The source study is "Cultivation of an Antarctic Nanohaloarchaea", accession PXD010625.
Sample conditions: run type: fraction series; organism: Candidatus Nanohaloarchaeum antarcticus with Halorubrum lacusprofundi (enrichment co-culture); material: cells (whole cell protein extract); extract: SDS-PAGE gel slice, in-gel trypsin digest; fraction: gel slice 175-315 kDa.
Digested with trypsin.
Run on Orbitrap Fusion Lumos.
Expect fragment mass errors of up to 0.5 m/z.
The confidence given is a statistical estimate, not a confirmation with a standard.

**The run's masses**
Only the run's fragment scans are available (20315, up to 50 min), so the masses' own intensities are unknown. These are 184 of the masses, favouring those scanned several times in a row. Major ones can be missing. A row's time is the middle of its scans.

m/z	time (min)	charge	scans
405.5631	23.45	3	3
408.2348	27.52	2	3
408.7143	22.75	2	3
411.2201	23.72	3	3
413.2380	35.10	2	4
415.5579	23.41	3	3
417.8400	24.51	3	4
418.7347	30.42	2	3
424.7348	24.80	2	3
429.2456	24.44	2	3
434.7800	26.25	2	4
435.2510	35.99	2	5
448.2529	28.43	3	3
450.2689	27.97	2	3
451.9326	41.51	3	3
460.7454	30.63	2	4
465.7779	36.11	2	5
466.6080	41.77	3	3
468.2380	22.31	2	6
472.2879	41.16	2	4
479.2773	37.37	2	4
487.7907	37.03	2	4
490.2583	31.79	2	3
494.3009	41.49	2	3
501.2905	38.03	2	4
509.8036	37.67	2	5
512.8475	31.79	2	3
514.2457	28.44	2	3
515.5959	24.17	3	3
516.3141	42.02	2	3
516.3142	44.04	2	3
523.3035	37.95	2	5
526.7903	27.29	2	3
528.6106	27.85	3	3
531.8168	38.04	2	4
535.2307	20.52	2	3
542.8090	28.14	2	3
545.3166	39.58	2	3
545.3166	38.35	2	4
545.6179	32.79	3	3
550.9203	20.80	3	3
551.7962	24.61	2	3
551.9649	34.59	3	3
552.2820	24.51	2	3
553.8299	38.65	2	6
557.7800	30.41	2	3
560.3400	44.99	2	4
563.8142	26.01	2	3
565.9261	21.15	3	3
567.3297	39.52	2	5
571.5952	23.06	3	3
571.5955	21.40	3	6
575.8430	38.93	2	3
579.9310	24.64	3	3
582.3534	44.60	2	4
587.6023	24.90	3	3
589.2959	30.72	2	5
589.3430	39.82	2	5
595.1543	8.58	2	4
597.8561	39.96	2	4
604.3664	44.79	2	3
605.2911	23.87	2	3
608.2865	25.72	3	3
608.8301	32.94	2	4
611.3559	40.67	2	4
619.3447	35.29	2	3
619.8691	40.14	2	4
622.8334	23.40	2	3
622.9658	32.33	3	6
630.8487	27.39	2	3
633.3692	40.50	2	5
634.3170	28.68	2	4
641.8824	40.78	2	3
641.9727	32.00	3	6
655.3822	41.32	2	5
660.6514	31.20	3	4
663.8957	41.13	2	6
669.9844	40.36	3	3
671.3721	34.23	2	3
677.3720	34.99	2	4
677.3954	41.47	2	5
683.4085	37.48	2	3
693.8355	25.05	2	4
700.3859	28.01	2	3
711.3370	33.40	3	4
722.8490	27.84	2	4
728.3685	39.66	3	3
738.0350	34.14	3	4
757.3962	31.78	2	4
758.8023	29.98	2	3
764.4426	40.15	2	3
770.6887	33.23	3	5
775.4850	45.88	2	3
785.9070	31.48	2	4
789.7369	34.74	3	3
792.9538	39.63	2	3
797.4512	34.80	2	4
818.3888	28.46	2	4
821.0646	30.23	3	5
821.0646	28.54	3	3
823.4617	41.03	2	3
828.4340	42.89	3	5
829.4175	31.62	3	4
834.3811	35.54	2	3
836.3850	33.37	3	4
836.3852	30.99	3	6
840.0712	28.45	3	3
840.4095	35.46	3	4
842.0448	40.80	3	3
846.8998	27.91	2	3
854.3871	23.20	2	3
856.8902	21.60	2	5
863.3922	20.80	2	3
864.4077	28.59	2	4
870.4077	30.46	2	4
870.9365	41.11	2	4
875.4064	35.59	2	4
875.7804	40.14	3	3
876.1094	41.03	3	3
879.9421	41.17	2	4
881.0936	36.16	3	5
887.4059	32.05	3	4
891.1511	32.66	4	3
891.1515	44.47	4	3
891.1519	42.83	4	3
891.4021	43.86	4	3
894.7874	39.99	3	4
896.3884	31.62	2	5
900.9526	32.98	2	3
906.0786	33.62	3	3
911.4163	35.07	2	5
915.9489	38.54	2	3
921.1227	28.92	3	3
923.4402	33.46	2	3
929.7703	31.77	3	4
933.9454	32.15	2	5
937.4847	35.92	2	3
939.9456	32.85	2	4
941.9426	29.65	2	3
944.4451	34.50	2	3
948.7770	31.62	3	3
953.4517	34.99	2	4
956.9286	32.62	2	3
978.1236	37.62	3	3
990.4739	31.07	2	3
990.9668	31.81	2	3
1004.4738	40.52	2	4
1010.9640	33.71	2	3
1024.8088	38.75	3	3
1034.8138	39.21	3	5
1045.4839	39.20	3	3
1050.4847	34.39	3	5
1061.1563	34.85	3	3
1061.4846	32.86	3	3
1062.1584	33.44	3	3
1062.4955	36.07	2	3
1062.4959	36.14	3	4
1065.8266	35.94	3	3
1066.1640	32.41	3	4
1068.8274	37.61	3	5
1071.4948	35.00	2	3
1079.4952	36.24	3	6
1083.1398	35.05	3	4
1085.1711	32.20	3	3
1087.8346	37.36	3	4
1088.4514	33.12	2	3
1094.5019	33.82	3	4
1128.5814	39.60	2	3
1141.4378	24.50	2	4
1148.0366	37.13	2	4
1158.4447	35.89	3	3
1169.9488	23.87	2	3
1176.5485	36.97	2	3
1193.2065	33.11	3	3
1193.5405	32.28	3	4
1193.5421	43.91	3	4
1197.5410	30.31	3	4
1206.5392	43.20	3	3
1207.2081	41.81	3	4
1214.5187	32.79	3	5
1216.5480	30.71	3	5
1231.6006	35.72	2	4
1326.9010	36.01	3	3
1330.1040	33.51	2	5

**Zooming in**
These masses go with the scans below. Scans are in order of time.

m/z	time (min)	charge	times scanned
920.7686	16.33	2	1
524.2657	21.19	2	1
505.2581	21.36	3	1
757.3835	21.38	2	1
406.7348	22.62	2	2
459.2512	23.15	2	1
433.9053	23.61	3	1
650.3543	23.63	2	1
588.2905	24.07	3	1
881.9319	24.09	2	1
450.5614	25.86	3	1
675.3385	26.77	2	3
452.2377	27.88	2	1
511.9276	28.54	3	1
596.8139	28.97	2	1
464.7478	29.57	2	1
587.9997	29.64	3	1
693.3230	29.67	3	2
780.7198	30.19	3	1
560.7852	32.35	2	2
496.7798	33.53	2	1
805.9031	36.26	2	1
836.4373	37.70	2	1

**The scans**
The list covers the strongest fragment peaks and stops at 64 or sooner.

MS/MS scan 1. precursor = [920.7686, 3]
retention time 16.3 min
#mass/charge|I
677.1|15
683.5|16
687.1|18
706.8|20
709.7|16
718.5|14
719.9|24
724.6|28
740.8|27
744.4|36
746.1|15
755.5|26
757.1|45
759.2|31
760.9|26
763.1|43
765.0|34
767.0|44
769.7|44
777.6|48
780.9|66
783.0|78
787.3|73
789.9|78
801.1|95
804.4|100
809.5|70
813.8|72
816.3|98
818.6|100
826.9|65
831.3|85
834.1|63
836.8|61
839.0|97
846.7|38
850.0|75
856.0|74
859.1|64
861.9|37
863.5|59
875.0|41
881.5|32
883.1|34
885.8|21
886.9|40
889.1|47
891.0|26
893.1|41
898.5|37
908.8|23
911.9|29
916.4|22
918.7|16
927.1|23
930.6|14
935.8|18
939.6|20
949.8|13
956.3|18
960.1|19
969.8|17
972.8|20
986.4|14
Sequence: not identified

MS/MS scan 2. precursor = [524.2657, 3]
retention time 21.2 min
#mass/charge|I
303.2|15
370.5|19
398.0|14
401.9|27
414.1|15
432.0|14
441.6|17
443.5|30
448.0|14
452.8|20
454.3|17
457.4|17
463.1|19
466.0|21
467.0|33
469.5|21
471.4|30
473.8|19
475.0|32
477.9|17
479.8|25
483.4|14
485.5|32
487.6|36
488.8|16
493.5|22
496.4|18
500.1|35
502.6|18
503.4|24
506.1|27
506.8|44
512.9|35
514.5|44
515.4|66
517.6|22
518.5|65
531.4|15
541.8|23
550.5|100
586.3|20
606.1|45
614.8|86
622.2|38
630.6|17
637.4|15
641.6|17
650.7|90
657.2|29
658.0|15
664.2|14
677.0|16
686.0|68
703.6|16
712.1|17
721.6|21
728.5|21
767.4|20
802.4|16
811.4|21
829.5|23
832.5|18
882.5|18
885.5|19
Sequence: EAAAETLSTH[+57.0215]AEKR [low]; EAAAETLSTHAE[+57.0215]KR [very low]
The fragments leave the site open.
Annotation for the leading candidate:
550.5  y9 2+
650.7  y11 2+
614.8  y10 2+
686.0  y12 2+
518.5  precursor-H2O 3+
500.1  y8 2+
443.5  y7 2+
503.4  y4
721.6  y13 2+
885.5  y7
303.2  y2

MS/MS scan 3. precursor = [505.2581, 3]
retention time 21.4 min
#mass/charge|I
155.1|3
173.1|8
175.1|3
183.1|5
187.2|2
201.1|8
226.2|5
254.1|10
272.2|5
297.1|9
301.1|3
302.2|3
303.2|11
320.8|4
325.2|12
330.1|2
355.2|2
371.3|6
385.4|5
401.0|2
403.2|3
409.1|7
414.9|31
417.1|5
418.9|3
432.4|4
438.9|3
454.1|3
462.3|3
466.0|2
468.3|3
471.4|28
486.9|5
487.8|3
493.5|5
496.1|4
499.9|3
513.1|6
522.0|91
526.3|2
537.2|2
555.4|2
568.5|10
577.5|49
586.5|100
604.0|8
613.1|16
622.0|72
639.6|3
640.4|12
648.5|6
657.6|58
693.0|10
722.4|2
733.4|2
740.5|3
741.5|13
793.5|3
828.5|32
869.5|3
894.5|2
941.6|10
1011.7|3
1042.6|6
Sequence: EAAAETLSTHAEKR [high]
Annotation:
586.5  y10 2+
522.0  y9 2+
622.0  y11 2+
657.6  y12 2+
577.5  y10-H2O 2+
828.5  y7
414.9  y7 2+
471.4  y8 2+
613.1  y11-H2O 2+
741.5  y6
640.4  y5
325.2  b4-H2O
303.2  y2
254.1  b3-H2O
941.6  y8
693.0  y13 2+
201.1  b2
173.1  a2
371.3  y6 2+
1042.6  y9
183.1  b2-H2O
272.2  b3
432.4  y3
175.1  y1

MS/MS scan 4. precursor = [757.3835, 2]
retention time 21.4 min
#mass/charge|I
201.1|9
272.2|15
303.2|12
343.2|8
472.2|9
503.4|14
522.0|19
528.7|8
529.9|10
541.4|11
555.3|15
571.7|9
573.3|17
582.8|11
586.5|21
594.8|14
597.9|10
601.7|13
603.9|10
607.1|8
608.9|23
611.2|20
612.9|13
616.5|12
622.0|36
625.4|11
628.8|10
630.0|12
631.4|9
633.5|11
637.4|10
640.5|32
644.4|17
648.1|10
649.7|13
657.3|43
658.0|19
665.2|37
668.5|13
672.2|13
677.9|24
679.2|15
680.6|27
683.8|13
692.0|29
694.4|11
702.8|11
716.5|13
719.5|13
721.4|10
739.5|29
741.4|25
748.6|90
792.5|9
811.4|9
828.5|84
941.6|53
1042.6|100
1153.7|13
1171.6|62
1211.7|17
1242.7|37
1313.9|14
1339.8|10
The same neutral mass as scan 3, in a different charge state and at about the same time. The peaks in common include scan 3's y6, y7, y8, y9, y9 2+, y10 2+, y11 2+ and y12 2+.
Sequence: EAAAETLSTHAEKR [high]
Annotation:
1042.6  y9
748.6  precursor-H2O 2+
828.5  y7
1171.6  y10
941.6  y8
657.3  y12 2+
1242.7  y11
622.0  y11 2+
640.5  y5
741.4  y6
586.5  y10 2+
522.0  y9 2+
1211.7  b12
573.3  b6
555.3  b6-H2O
272.2  b3
1313.9  y12
503.4  y4
1153.7  y10-H2O
303.2  y2
1339.8  b13
201.1  b2
472.2  b5
811.4  y7-NH3
343.2  b4

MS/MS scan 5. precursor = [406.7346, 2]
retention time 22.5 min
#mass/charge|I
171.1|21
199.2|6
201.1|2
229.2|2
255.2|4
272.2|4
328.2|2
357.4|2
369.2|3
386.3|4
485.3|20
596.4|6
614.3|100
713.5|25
Sequence: VVEVNPR [high]
Annotation:
614.3  y5
713.5  y6
171.1  a2
485.3  y4
199.2  b2
596.4  y5-H2O
386.3  y3
272.2  y2
255.2  y2-NH3
369.2  y3-NH3
328.2  b3

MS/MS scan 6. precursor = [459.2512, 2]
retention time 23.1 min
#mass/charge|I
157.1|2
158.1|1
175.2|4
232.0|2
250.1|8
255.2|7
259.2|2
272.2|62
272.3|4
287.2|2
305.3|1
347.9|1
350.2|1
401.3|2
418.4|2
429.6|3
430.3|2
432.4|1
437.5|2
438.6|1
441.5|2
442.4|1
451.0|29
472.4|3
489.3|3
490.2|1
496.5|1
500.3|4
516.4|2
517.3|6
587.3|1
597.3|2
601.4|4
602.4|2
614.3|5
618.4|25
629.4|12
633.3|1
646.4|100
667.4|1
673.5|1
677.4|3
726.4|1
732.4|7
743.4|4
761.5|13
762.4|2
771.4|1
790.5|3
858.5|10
Sequence: RFNVEPR [high]
Annotation:
646.4  b5
272.2  y2
618.4  a5
761.5  y6
629.4  b5-NH3
255.2  y2-NH3
517.3  b4
614.3  y5
175.2  y1
489.3  a4
157.1  y1-H2O
597.3  y5-NH3
762.4  y6 13C

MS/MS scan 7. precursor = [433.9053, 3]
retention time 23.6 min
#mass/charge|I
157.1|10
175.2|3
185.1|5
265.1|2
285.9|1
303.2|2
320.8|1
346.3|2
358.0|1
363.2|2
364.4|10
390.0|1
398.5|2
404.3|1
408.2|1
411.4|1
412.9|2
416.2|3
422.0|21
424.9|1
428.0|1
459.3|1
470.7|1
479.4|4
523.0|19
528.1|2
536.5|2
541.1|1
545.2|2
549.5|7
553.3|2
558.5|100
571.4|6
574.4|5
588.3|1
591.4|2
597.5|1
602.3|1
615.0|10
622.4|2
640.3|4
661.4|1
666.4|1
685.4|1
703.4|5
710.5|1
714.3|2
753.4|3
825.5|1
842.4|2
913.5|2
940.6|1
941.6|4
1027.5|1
Sequence: ALASDDRPVTVR [high]
Annotation:
558.5  y10 2+
422.0  y7 2+
523.0  y9 2+
364.4  y6 2+
615.0  y11 2+
157.1  a2 or y1-H2O
549.5  y10-H2O 2+
571.4  y5
185.1  b2
479.4  y8 2+
175.2  y1
412.9  y7-H2O 2+
842.4  y7

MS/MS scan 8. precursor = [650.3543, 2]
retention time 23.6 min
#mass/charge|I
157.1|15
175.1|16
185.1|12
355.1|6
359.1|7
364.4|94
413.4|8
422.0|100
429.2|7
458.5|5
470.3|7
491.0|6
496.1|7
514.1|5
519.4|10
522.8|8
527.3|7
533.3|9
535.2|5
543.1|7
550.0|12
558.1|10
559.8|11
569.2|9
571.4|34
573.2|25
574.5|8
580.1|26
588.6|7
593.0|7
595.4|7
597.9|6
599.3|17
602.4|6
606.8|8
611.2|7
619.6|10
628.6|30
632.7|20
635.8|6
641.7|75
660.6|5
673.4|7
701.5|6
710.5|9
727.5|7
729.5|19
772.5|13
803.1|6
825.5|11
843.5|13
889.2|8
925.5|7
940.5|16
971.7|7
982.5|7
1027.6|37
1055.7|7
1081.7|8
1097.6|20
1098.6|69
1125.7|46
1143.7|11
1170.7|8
Same neutral mass as scan 7, at another charge and at about the same time. Recurring here: scan 7's b2, y1, y5, y6 2+, y7 2+ and y9 2+.
Sequence: ALASDDRPVTVR [high]
Annotation:
422.0  y7 2+
364.4  y6 2+
641.7  precursor-H2O 2+
1098.6  y10-NH3
1125.7  b11
571.4  y5
573.2  b6
1097.6  a11 or y10-H2O
729.5  b7
175.1  y1
940.5  y8-NH3
157.1  y1-H2O or a2
185.1  b2
825.5  y7-NH3
710.5  y6-NH3
522.8  y9 2+
727.5  y6
925.5  b9
470.3  y8-H2O 2+
701.5  a7

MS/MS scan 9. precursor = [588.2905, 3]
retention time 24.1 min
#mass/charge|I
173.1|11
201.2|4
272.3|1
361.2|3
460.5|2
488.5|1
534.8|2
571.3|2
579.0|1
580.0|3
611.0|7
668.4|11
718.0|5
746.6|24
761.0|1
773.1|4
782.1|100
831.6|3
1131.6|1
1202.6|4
Sequence: TVAGVDTAEARSEDVSR [high]
Annotation:
782.1  y15 2+
746.6  y14 2+
668.4  y12 2+
173.1  a2
611.0  y11 2+
718.0  y13 2+
1202.6  y11-H2O
201.2  b2
773.1  y15-H2O 2+
361.2  y3
831.6  y16 2+
580.0  b12 2+
272.3  b3

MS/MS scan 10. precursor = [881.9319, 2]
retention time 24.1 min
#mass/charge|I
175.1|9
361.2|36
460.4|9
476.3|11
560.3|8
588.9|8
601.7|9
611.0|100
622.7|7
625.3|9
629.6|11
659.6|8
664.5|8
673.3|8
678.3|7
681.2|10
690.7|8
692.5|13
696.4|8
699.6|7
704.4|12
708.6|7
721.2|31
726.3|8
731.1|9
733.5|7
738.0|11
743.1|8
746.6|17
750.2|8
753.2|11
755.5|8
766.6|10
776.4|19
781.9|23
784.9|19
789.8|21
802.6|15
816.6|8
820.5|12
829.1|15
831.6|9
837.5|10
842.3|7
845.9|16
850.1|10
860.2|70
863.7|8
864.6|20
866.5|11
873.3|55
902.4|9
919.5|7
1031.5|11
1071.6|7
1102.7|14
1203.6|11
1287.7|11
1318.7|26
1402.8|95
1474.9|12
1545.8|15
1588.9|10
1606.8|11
Same neutral mass as scan 9, in a different charge state and at about the same time. Recurring here: that scan's y3, y11 2+, y14 2+ and y15 2+.
Sequence: TVAGVDTAEARSEDVSR [high]
Annotation:
611.0  y11 2+
1402.8  b14
873.3  precursor-H2O 2+
361.2  y3
1318.7  y12-NH3
781.9  y15 2+
746.6  y14 2+
1545.8  y15-NH3
1102.7  y10-NH3
692.5  y6
1203.6  y11-NH3
1031.5  y9-NH3
1287.7  b13
476.3  y4
1588.9  b16
902.4  y8-NH3
831.6  y16 2+ or y7-NH3
175.1  y1
460.4  y8 2+
659.6  y12-H2O 2+
816.6  a9
560.3  y10 2+
919.5  y8
1071.6  b11

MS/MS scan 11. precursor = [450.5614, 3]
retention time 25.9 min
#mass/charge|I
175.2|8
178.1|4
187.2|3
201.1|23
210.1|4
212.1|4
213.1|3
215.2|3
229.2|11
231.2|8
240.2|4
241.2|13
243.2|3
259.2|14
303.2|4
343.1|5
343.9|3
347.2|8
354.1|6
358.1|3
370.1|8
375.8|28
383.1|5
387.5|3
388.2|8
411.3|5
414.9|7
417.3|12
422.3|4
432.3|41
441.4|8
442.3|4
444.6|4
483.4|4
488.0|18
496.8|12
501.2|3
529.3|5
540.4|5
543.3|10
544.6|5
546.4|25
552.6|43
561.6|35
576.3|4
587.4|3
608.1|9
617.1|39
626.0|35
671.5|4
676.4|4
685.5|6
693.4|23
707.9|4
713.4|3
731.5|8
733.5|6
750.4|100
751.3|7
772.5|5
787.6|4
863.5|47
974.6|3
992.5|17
Sequence: VEEELGFENKR [high]
Annotation:
750.4  y6
863.5  y7
552.6  y9-H2O 2+
432.3  y7 2+
617.1  y10-H2O 2+
626.0  y10 2+
561.6  y9 2+
375.8  y6 2+
546.4  y4
693.4  y5
201.1  a2
488.0  y8-H2O 2+
992.5  y8
496.8  y8 2+
417.3  y3
229.2  b2
347.2  y5 2+
175.2  y1
751.3  y6 13C
529.3  y4-NH3
676.4  y5-NH3
303.2  y2
974.6  y8-H2O
358.1  b3

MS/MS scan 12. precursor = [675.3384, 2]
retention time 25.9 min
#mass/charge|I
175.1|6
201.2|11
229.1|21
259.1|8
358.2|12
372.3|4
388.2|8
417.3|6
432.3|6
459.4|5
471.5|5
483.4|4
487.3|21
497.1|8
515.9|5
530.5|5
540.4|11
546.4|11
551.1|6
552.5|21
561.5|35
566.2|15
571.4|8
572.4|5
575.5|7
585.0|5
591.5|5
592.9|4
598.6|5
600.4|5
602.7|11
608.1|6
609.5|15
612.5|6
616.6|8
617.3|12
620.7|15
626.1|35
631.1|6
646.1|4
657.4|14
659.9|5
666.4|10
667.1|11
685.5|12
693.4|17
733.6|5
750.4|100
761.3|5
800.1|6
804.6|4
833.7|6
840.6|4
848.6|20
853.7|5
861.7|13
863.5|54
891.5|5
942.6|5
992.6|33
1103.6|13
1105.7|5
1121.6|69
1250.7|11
The same neutral mass as scan 11, at another charge and at about the same time. Shared peaks include scan 11's y5, y6, y7, y7 2+, y8, y8 2+, y9 2+ and y10 2+.
Sequence: VEEELGFENKR [high]
Annotation:
750.4  y6
1121.6  y9
863.5  y7
561.5  y9 2+
626.1  y10 2+
992.6  y8
229.1  b2
487.3  b4
552.5  y9-H2O 2+
693.4  y5
657.4  b6
1103.6  y9-H2O
358.2  b3
201.2  a2
546.4  y4
1250.7  y10
666.4  precursor-H2O 2+
497.1  y8 2+
417.3  y3
175.1  y1
432.3  y7 2+
600.4  b5
804.6  b7

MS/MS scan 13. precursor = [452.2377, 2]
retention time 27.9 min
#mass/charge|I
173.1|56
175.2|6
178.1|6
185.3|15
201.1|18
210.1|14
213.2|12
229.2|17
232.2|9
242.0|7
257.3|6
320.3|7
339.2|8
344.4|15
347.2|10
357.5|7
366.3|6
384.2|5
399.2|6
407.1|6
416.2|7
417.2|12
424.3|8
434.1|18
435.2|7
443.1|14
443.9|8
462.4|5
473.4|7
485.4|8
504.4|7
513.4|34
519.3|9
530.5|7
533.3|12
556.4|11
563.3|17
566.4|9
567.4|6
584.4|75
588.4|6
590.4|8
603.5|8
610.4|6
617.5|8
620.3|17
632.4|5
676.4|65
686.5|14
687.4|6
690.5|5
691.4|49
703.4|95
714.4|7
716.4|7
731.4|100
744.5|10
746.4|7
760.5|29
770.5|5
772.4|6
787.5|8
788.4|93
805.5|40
Sequence: RLNEAFGP [medium]
Annotation:
731.4  b6
788.4  b7
584.4  b5
173.1  y2
513.4  b4
443.1  precursor-H2O 2+
556.4  a5
566.4  b5-H2O
714.4  b6-NH3
320.3  y3
770.5  b7-H2O
384.2  b3

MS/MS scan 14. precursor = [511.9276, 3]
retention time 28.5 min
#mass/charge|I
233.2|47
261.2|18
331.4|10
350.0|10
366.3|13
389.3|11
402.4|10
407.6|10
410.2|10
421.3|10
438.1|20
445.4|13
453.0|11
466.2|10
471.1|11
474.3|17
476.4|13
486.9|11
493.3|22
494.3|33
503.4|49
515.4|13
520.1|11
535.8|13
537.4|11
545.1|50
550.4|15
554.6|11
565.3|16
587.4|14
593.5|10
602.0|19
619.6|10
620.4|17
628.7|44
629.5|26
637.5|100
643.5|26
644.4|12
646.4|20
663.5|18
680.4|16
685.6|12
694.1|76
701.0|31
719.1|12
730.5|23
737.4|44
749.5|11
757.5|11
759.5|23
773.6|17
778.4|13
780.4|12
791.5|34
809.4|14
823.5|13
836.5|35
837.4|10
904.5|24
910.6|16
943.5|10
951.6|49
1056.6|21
Sequence: FLANHDVGDAYLAK [high]
Annotation:
637.5  y12 2+
694.1  y13 2+
545.1  y10 2+
951.6  y9
233.2  a2
737.4  y7
836.5  y8
494.3  y4
602.0  y11 2+
261.2  b2
680.4  y6
565.3  y5 or b5-H2O
350.0  b6 2+
837.4  y8 13C
331.4  y3

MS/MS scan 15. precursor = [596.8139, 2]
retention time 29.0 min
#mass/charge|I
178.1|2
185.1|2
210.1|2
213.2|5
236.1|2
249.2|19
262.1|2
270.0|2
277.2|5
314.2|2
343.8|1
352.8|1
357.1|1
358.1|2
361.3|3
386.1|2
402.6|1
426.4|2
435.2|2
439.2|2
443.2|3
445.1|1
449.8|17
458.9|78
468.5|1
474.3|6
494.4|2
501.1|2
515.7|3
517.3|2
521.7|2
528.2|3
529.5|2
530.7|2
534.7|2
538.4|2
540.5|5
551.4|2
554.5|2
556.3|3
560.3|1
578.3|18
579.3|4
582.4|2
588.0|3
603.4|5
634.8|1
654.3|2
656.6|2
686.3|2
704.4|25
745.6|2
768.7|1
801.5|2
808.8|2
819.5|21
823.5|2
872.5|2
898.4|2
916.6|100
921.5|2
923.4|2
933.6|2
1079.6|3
Sequence: LYPDTEIVSR [high]
Annotation:
916.6  y8
458.9  y8 2+
704.4  y6
819.5  y7
249.2  a2
449.8  y8-H2O 2+
474.3  y4
603.4  y5
277.2  b2
540.5  y9 2+
1079.6  y9
361.3  y3
588.0  precursor-H2O 2+
801.5  y7-H2O

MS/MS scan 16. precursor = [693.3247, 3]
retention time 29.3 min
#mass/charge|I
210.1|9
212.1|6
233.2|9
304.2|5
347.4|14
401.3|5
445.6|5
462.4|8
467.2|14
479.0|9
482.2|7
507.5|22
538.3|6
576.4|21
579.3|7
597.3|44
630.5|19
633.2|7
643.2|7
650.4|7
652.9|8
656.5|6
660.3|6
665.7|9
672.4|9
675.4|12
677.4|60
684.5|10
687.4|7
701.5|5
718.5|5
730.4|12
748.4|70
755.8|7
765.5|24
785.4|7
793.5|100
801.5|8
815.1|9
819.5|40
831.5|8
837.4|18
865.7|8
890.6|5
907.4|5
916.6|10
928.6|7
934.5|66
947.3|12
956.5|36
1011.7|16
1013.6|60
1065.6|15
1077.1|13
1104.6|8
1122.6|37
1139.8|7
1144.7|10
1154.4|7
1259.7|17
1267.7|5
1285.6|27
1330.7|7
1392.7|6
Sequence: RPLDDPVYGMDAATNDATR [high]
Annotation:
793.5  b7
748.4  y7
934.5  y9
677.4  y6
1013.6  b9
597.3  b5
819.5  y8
1122.6  y11
956.5  b8
1285.6  y12
765.5  a7
507.5  b9 2+
576.4  y5
630.5  b11 2+
1259.7  b11
1065.6  y10
347.4  y3
730.4  y7-H2O
1144.7  b10
479.0  b8 2+
462.4  y4
1104.6  y11-H2O
801.5  y8-H2O
928.6  a8
687.4  precursor-H2O 3+
643.2  y12 2+
1330.7  b12
579.3  b5-H2O
660.3  y6-NH3
701.5  b13 2+
1267.7  y12-H2O

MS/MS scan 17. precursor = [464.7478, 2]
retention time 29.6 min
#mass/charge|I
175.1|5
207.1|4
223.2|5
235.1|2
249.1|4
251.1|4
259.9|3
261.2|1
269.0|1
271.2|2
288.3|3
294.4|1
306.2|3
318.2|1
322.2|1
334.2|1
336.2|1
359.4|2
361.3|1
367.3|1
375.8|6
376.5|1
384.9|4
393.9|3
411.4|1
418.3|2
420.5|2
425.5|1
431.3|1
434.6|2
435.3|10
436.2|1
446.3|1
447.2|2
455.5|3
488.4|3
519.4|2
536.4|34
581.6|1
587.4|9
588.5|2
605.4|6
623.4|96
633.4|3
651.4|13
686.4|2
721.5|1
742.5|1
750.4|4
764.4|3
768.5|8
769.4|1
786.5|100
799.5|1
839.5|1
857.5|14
Sequence: AAYSTFIR [high]
Annotation:
786.5  y6
623.4  y5
536.4  y4
857.5  y7
435.3  y3
768.5  y6-H2O
605.4  y5-H2O
175.1  y1
393.9  y6 2+
306.2  b3
436.2  y3 13C

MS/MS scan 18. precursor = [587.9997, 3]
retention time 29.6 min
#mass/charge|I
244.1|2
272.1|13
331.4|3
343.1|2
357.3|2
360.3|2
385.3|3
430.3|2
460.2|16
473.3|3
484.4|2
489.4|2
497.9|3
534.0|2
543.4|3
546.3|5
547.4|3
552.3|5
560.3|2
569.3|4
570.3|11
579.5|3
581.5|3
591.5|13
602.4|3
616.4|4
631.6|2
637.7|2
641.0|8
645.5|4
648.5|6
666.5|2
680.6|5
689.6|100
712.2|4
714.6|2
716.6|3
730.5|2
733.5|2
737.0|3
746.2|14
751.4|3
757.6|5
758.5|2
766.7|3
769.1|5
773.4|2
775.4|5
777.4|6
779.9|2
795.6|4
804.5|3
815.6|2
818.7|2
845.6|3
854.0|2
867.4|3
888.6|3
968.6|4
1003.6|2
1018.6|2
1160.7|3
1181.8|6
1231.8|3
Sequence: GDVLPVGGVTHKIEAAAK [high]
Annotation:
689.6  y14 2+
460.2  y14 3+
746.2  y15 2+
272.1  b3
591.5  y12 2+
641.0  y13 2+
1181.8  y12
968.6  y9
795.6  y16 2+
602.4  y6
867.4  y8
1160.7  b12
581.5  b6
385.3  b4
637.7  b13 2+
730.5  y7
489.4  y5
360.3  y4

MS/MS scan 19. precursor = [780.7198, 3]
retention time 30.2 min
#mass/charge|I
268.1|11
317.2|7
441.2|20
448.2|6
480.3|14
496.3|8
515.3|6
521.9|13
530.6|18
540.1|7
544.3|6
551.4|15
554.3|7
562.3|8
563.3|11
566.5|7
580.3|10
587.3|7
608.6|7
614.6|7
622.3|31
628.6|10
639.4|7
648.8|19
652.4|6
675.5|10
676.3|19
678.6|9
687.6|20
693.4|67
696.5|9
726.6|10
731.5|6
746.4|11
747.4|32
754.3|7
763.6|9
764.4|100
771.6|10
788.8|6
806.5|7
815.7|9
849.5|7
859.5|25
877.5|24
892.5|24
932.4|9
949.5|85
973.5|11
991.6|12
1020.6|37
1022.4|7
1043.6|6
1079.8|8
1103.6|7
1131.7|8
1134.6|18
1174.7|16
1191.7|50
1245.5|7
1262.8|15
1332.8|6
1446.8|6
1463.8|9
Sequence: QHGAADIALNSAGNAGQAAAAYAAR [high]
Annotation:
764.4  y8 or b8
949.5  y10
693.4  y7 or b7
1191.7  y13
1020.6  y11
747.4  b8-NH3 or y8-NH3
622.3  y6
859.5  b9-H2O
877.5  b9
892.5  y9
687.6  b15-H2O 2+
676.3  b7-NH3 or y7-NH3
1134.6  y12
1174.7  y13-NH3
551.4  y5
1262.8  y14
480.3  y4
991.6  b10
746.4  b8-H2O or y8-H2O
563.3  b6-NH3
973.5  b10-H2O
580.3  b6
815.7  y18-H2O 2+ or b18-H2O 2+
932.4  y10-NH3
1463.8  y16
696.5  b15 2+
496.3  b10 2+
562.3  b6-H2O
849.5  a9
540.1  b11 2+
317.2  y3
566.5  b12-H2O 2+
1332.8  y15-NH3
1446.8  y16-NH3
448.2  b5-NH3

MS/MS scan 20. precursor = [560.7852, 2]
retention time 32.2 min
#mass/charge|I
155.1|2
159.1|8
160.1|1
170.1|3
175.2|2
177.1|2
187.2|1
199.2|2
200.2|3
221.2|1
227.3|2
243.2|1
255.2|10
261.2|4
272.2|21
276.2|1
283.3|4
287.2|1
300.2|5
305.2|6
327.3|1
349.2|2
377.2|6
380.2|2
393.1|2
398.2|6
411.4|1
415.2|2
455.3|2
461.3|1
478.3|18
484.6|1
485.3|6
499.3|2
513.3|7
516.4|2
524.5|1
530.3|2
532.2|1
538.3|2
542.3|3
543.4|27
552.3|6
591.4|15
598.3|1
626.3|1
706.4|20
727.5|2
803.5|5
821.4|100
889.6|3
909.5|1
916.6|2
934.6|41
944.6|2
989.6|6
Sequence: WLDDLTTTR [high]
Annotation:
821.4  y7
934.6  y8
272.2  a2
706.4  y6
478.3  y4
591.4  y5
513.3  b4-NH3
377.2  y3
398.2  b3-NH3
300.2  b2
803.5  y7-H2O
530.3  b4
415.2  b3
175.2  y1
276.2  y2

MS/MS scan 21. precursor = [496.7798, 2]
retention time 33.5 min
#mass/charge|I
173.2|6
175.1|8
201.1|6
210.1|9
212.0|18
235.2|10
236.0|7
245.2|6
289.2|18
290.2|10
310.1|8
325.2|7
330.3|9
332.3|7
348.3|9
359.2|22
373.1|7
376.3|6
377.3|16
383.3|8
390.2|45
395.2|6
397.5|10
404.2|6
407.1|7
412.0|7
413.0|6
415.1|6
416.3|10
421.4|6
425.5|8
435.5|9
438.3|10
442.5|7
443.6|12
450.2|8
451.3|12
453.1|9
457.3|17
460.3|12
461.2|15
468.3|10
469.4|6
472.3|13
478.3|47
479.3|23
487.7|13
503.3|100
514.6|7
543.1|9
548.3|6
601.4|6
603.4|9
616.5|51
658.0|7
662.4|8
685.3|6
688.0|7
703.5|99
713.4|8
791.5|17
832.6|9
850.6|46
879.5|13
Sequence: AAFSILTGGR [high]
Annotation:
503.3  y5
703.5  y7
616.5  y6
850.6  y8
390.2  y4
359.2  b4-H2O
289.2  y3
377.3  b4
472.3  b5-H2O
487.7  precursor-H2O 2+
290.2  b3
603.4  b6
175.1  y1

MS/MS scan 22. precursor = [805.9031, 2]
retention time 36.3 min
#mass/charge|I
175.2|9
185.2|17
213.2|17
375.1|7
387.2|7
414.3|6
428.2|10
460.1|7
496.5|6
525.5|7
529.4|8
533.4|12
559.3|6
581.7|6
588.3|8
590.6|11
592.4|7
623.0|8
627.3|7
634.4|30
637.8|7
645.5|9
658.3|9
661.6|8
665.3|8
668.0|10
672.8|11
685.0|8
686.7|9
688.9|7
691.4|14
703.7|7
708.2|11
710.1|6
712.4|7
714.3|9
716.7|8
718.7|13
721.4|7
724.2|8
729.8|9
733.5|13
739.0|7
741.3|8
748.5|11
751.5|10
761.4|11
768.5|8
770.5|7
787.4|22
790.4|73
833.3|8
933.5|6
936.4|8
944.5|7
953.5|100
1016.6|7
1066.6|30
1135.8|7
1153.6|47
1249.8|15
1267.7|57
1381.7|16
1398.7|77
Sequence: VIMNSLYGVTGWDR [high]
Annotation:
953.5  y8
1398.7  y12
790.4  y7
1267.7  y11
1153.6  y10
1066.6  y9
634.4  y5
185.2  a2
213.2  b2
1381.7  y12-NH3
733.5  y6
533.4  y4
175.2  y1
658.3  b6
1135.8  b11

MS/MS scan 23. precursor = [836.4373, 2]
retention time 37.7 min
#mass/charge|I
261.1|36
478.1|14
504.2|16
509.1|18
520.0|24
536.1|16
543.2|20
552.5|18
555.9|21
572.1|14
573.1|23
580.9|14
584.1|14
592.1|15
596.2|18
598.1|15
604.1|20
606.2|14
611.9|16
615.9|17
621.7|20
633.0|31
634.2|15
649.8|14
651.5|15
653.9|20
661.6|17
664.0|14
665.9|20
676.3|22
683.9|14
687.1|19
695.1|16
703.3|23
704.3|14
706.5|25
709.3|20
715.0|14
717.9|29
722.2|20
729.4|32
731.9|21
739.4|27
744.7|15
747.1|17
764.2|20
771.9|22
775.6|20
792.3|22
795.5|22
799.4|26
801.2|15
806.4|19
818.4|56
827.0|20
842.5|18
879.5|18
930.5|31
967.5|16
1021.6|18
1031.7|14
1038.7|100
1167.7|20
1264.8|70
Sequence: MEFPEPVISVAVEPK [high]
Annotation:
1038.7  y10
1264.8  y12
261.1  b2
729.4  y7
633.0  y12 2+
706.5  y13 2+
520.0  y10 2+
703.3  a6
543.2  y5
1167.7  y11
842.5  y8
1021.6  y10-NH3
606.2  a5

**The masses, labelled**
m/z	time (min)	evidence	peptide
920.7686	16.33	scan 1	not assigned
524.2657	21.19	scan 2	EAAAETLSTH[+57.0215]AEKR (uncertain)
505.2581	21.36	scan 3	EAAAETLSTHAEKR
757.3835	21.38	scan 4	EAAAETLSTHAEKR
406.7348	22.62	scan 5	VVEVNPR
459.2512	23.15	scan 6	RFNVEPR
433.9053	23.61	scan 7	ALASDDRPVTVR
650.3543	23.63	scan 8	ALASDDRPVTVR
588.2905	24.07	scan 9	TVAGVDTAEARSEDVSR
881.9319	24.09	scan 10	TVAGVDTAEARSEDVSR
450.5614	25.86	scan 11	VEEELGFENKR
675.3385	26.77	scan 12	VEEELGFENKR
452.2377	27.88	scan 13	RLNEAFGP (uncertain)
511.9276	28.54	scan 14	FLANHDVGDAYLAK
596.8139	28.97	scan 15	LYPDTEIVSR
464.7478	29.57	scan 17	AAYSTFIR
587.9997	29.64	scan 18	GDVLPVGGVTHKIEAAAK
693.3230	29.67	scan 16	RPLDDPVYGMDAATNDATR
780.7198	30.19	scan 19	QHGAADIALNSAGNAGQAAAAYAAR
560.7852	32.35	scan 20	WLDDLTTTR
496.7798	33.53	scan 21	AAFSILTGGR
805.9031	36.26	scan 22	VIMNSLYGVTGWDR
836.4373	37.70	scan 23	MEFPEPVISVAVEPK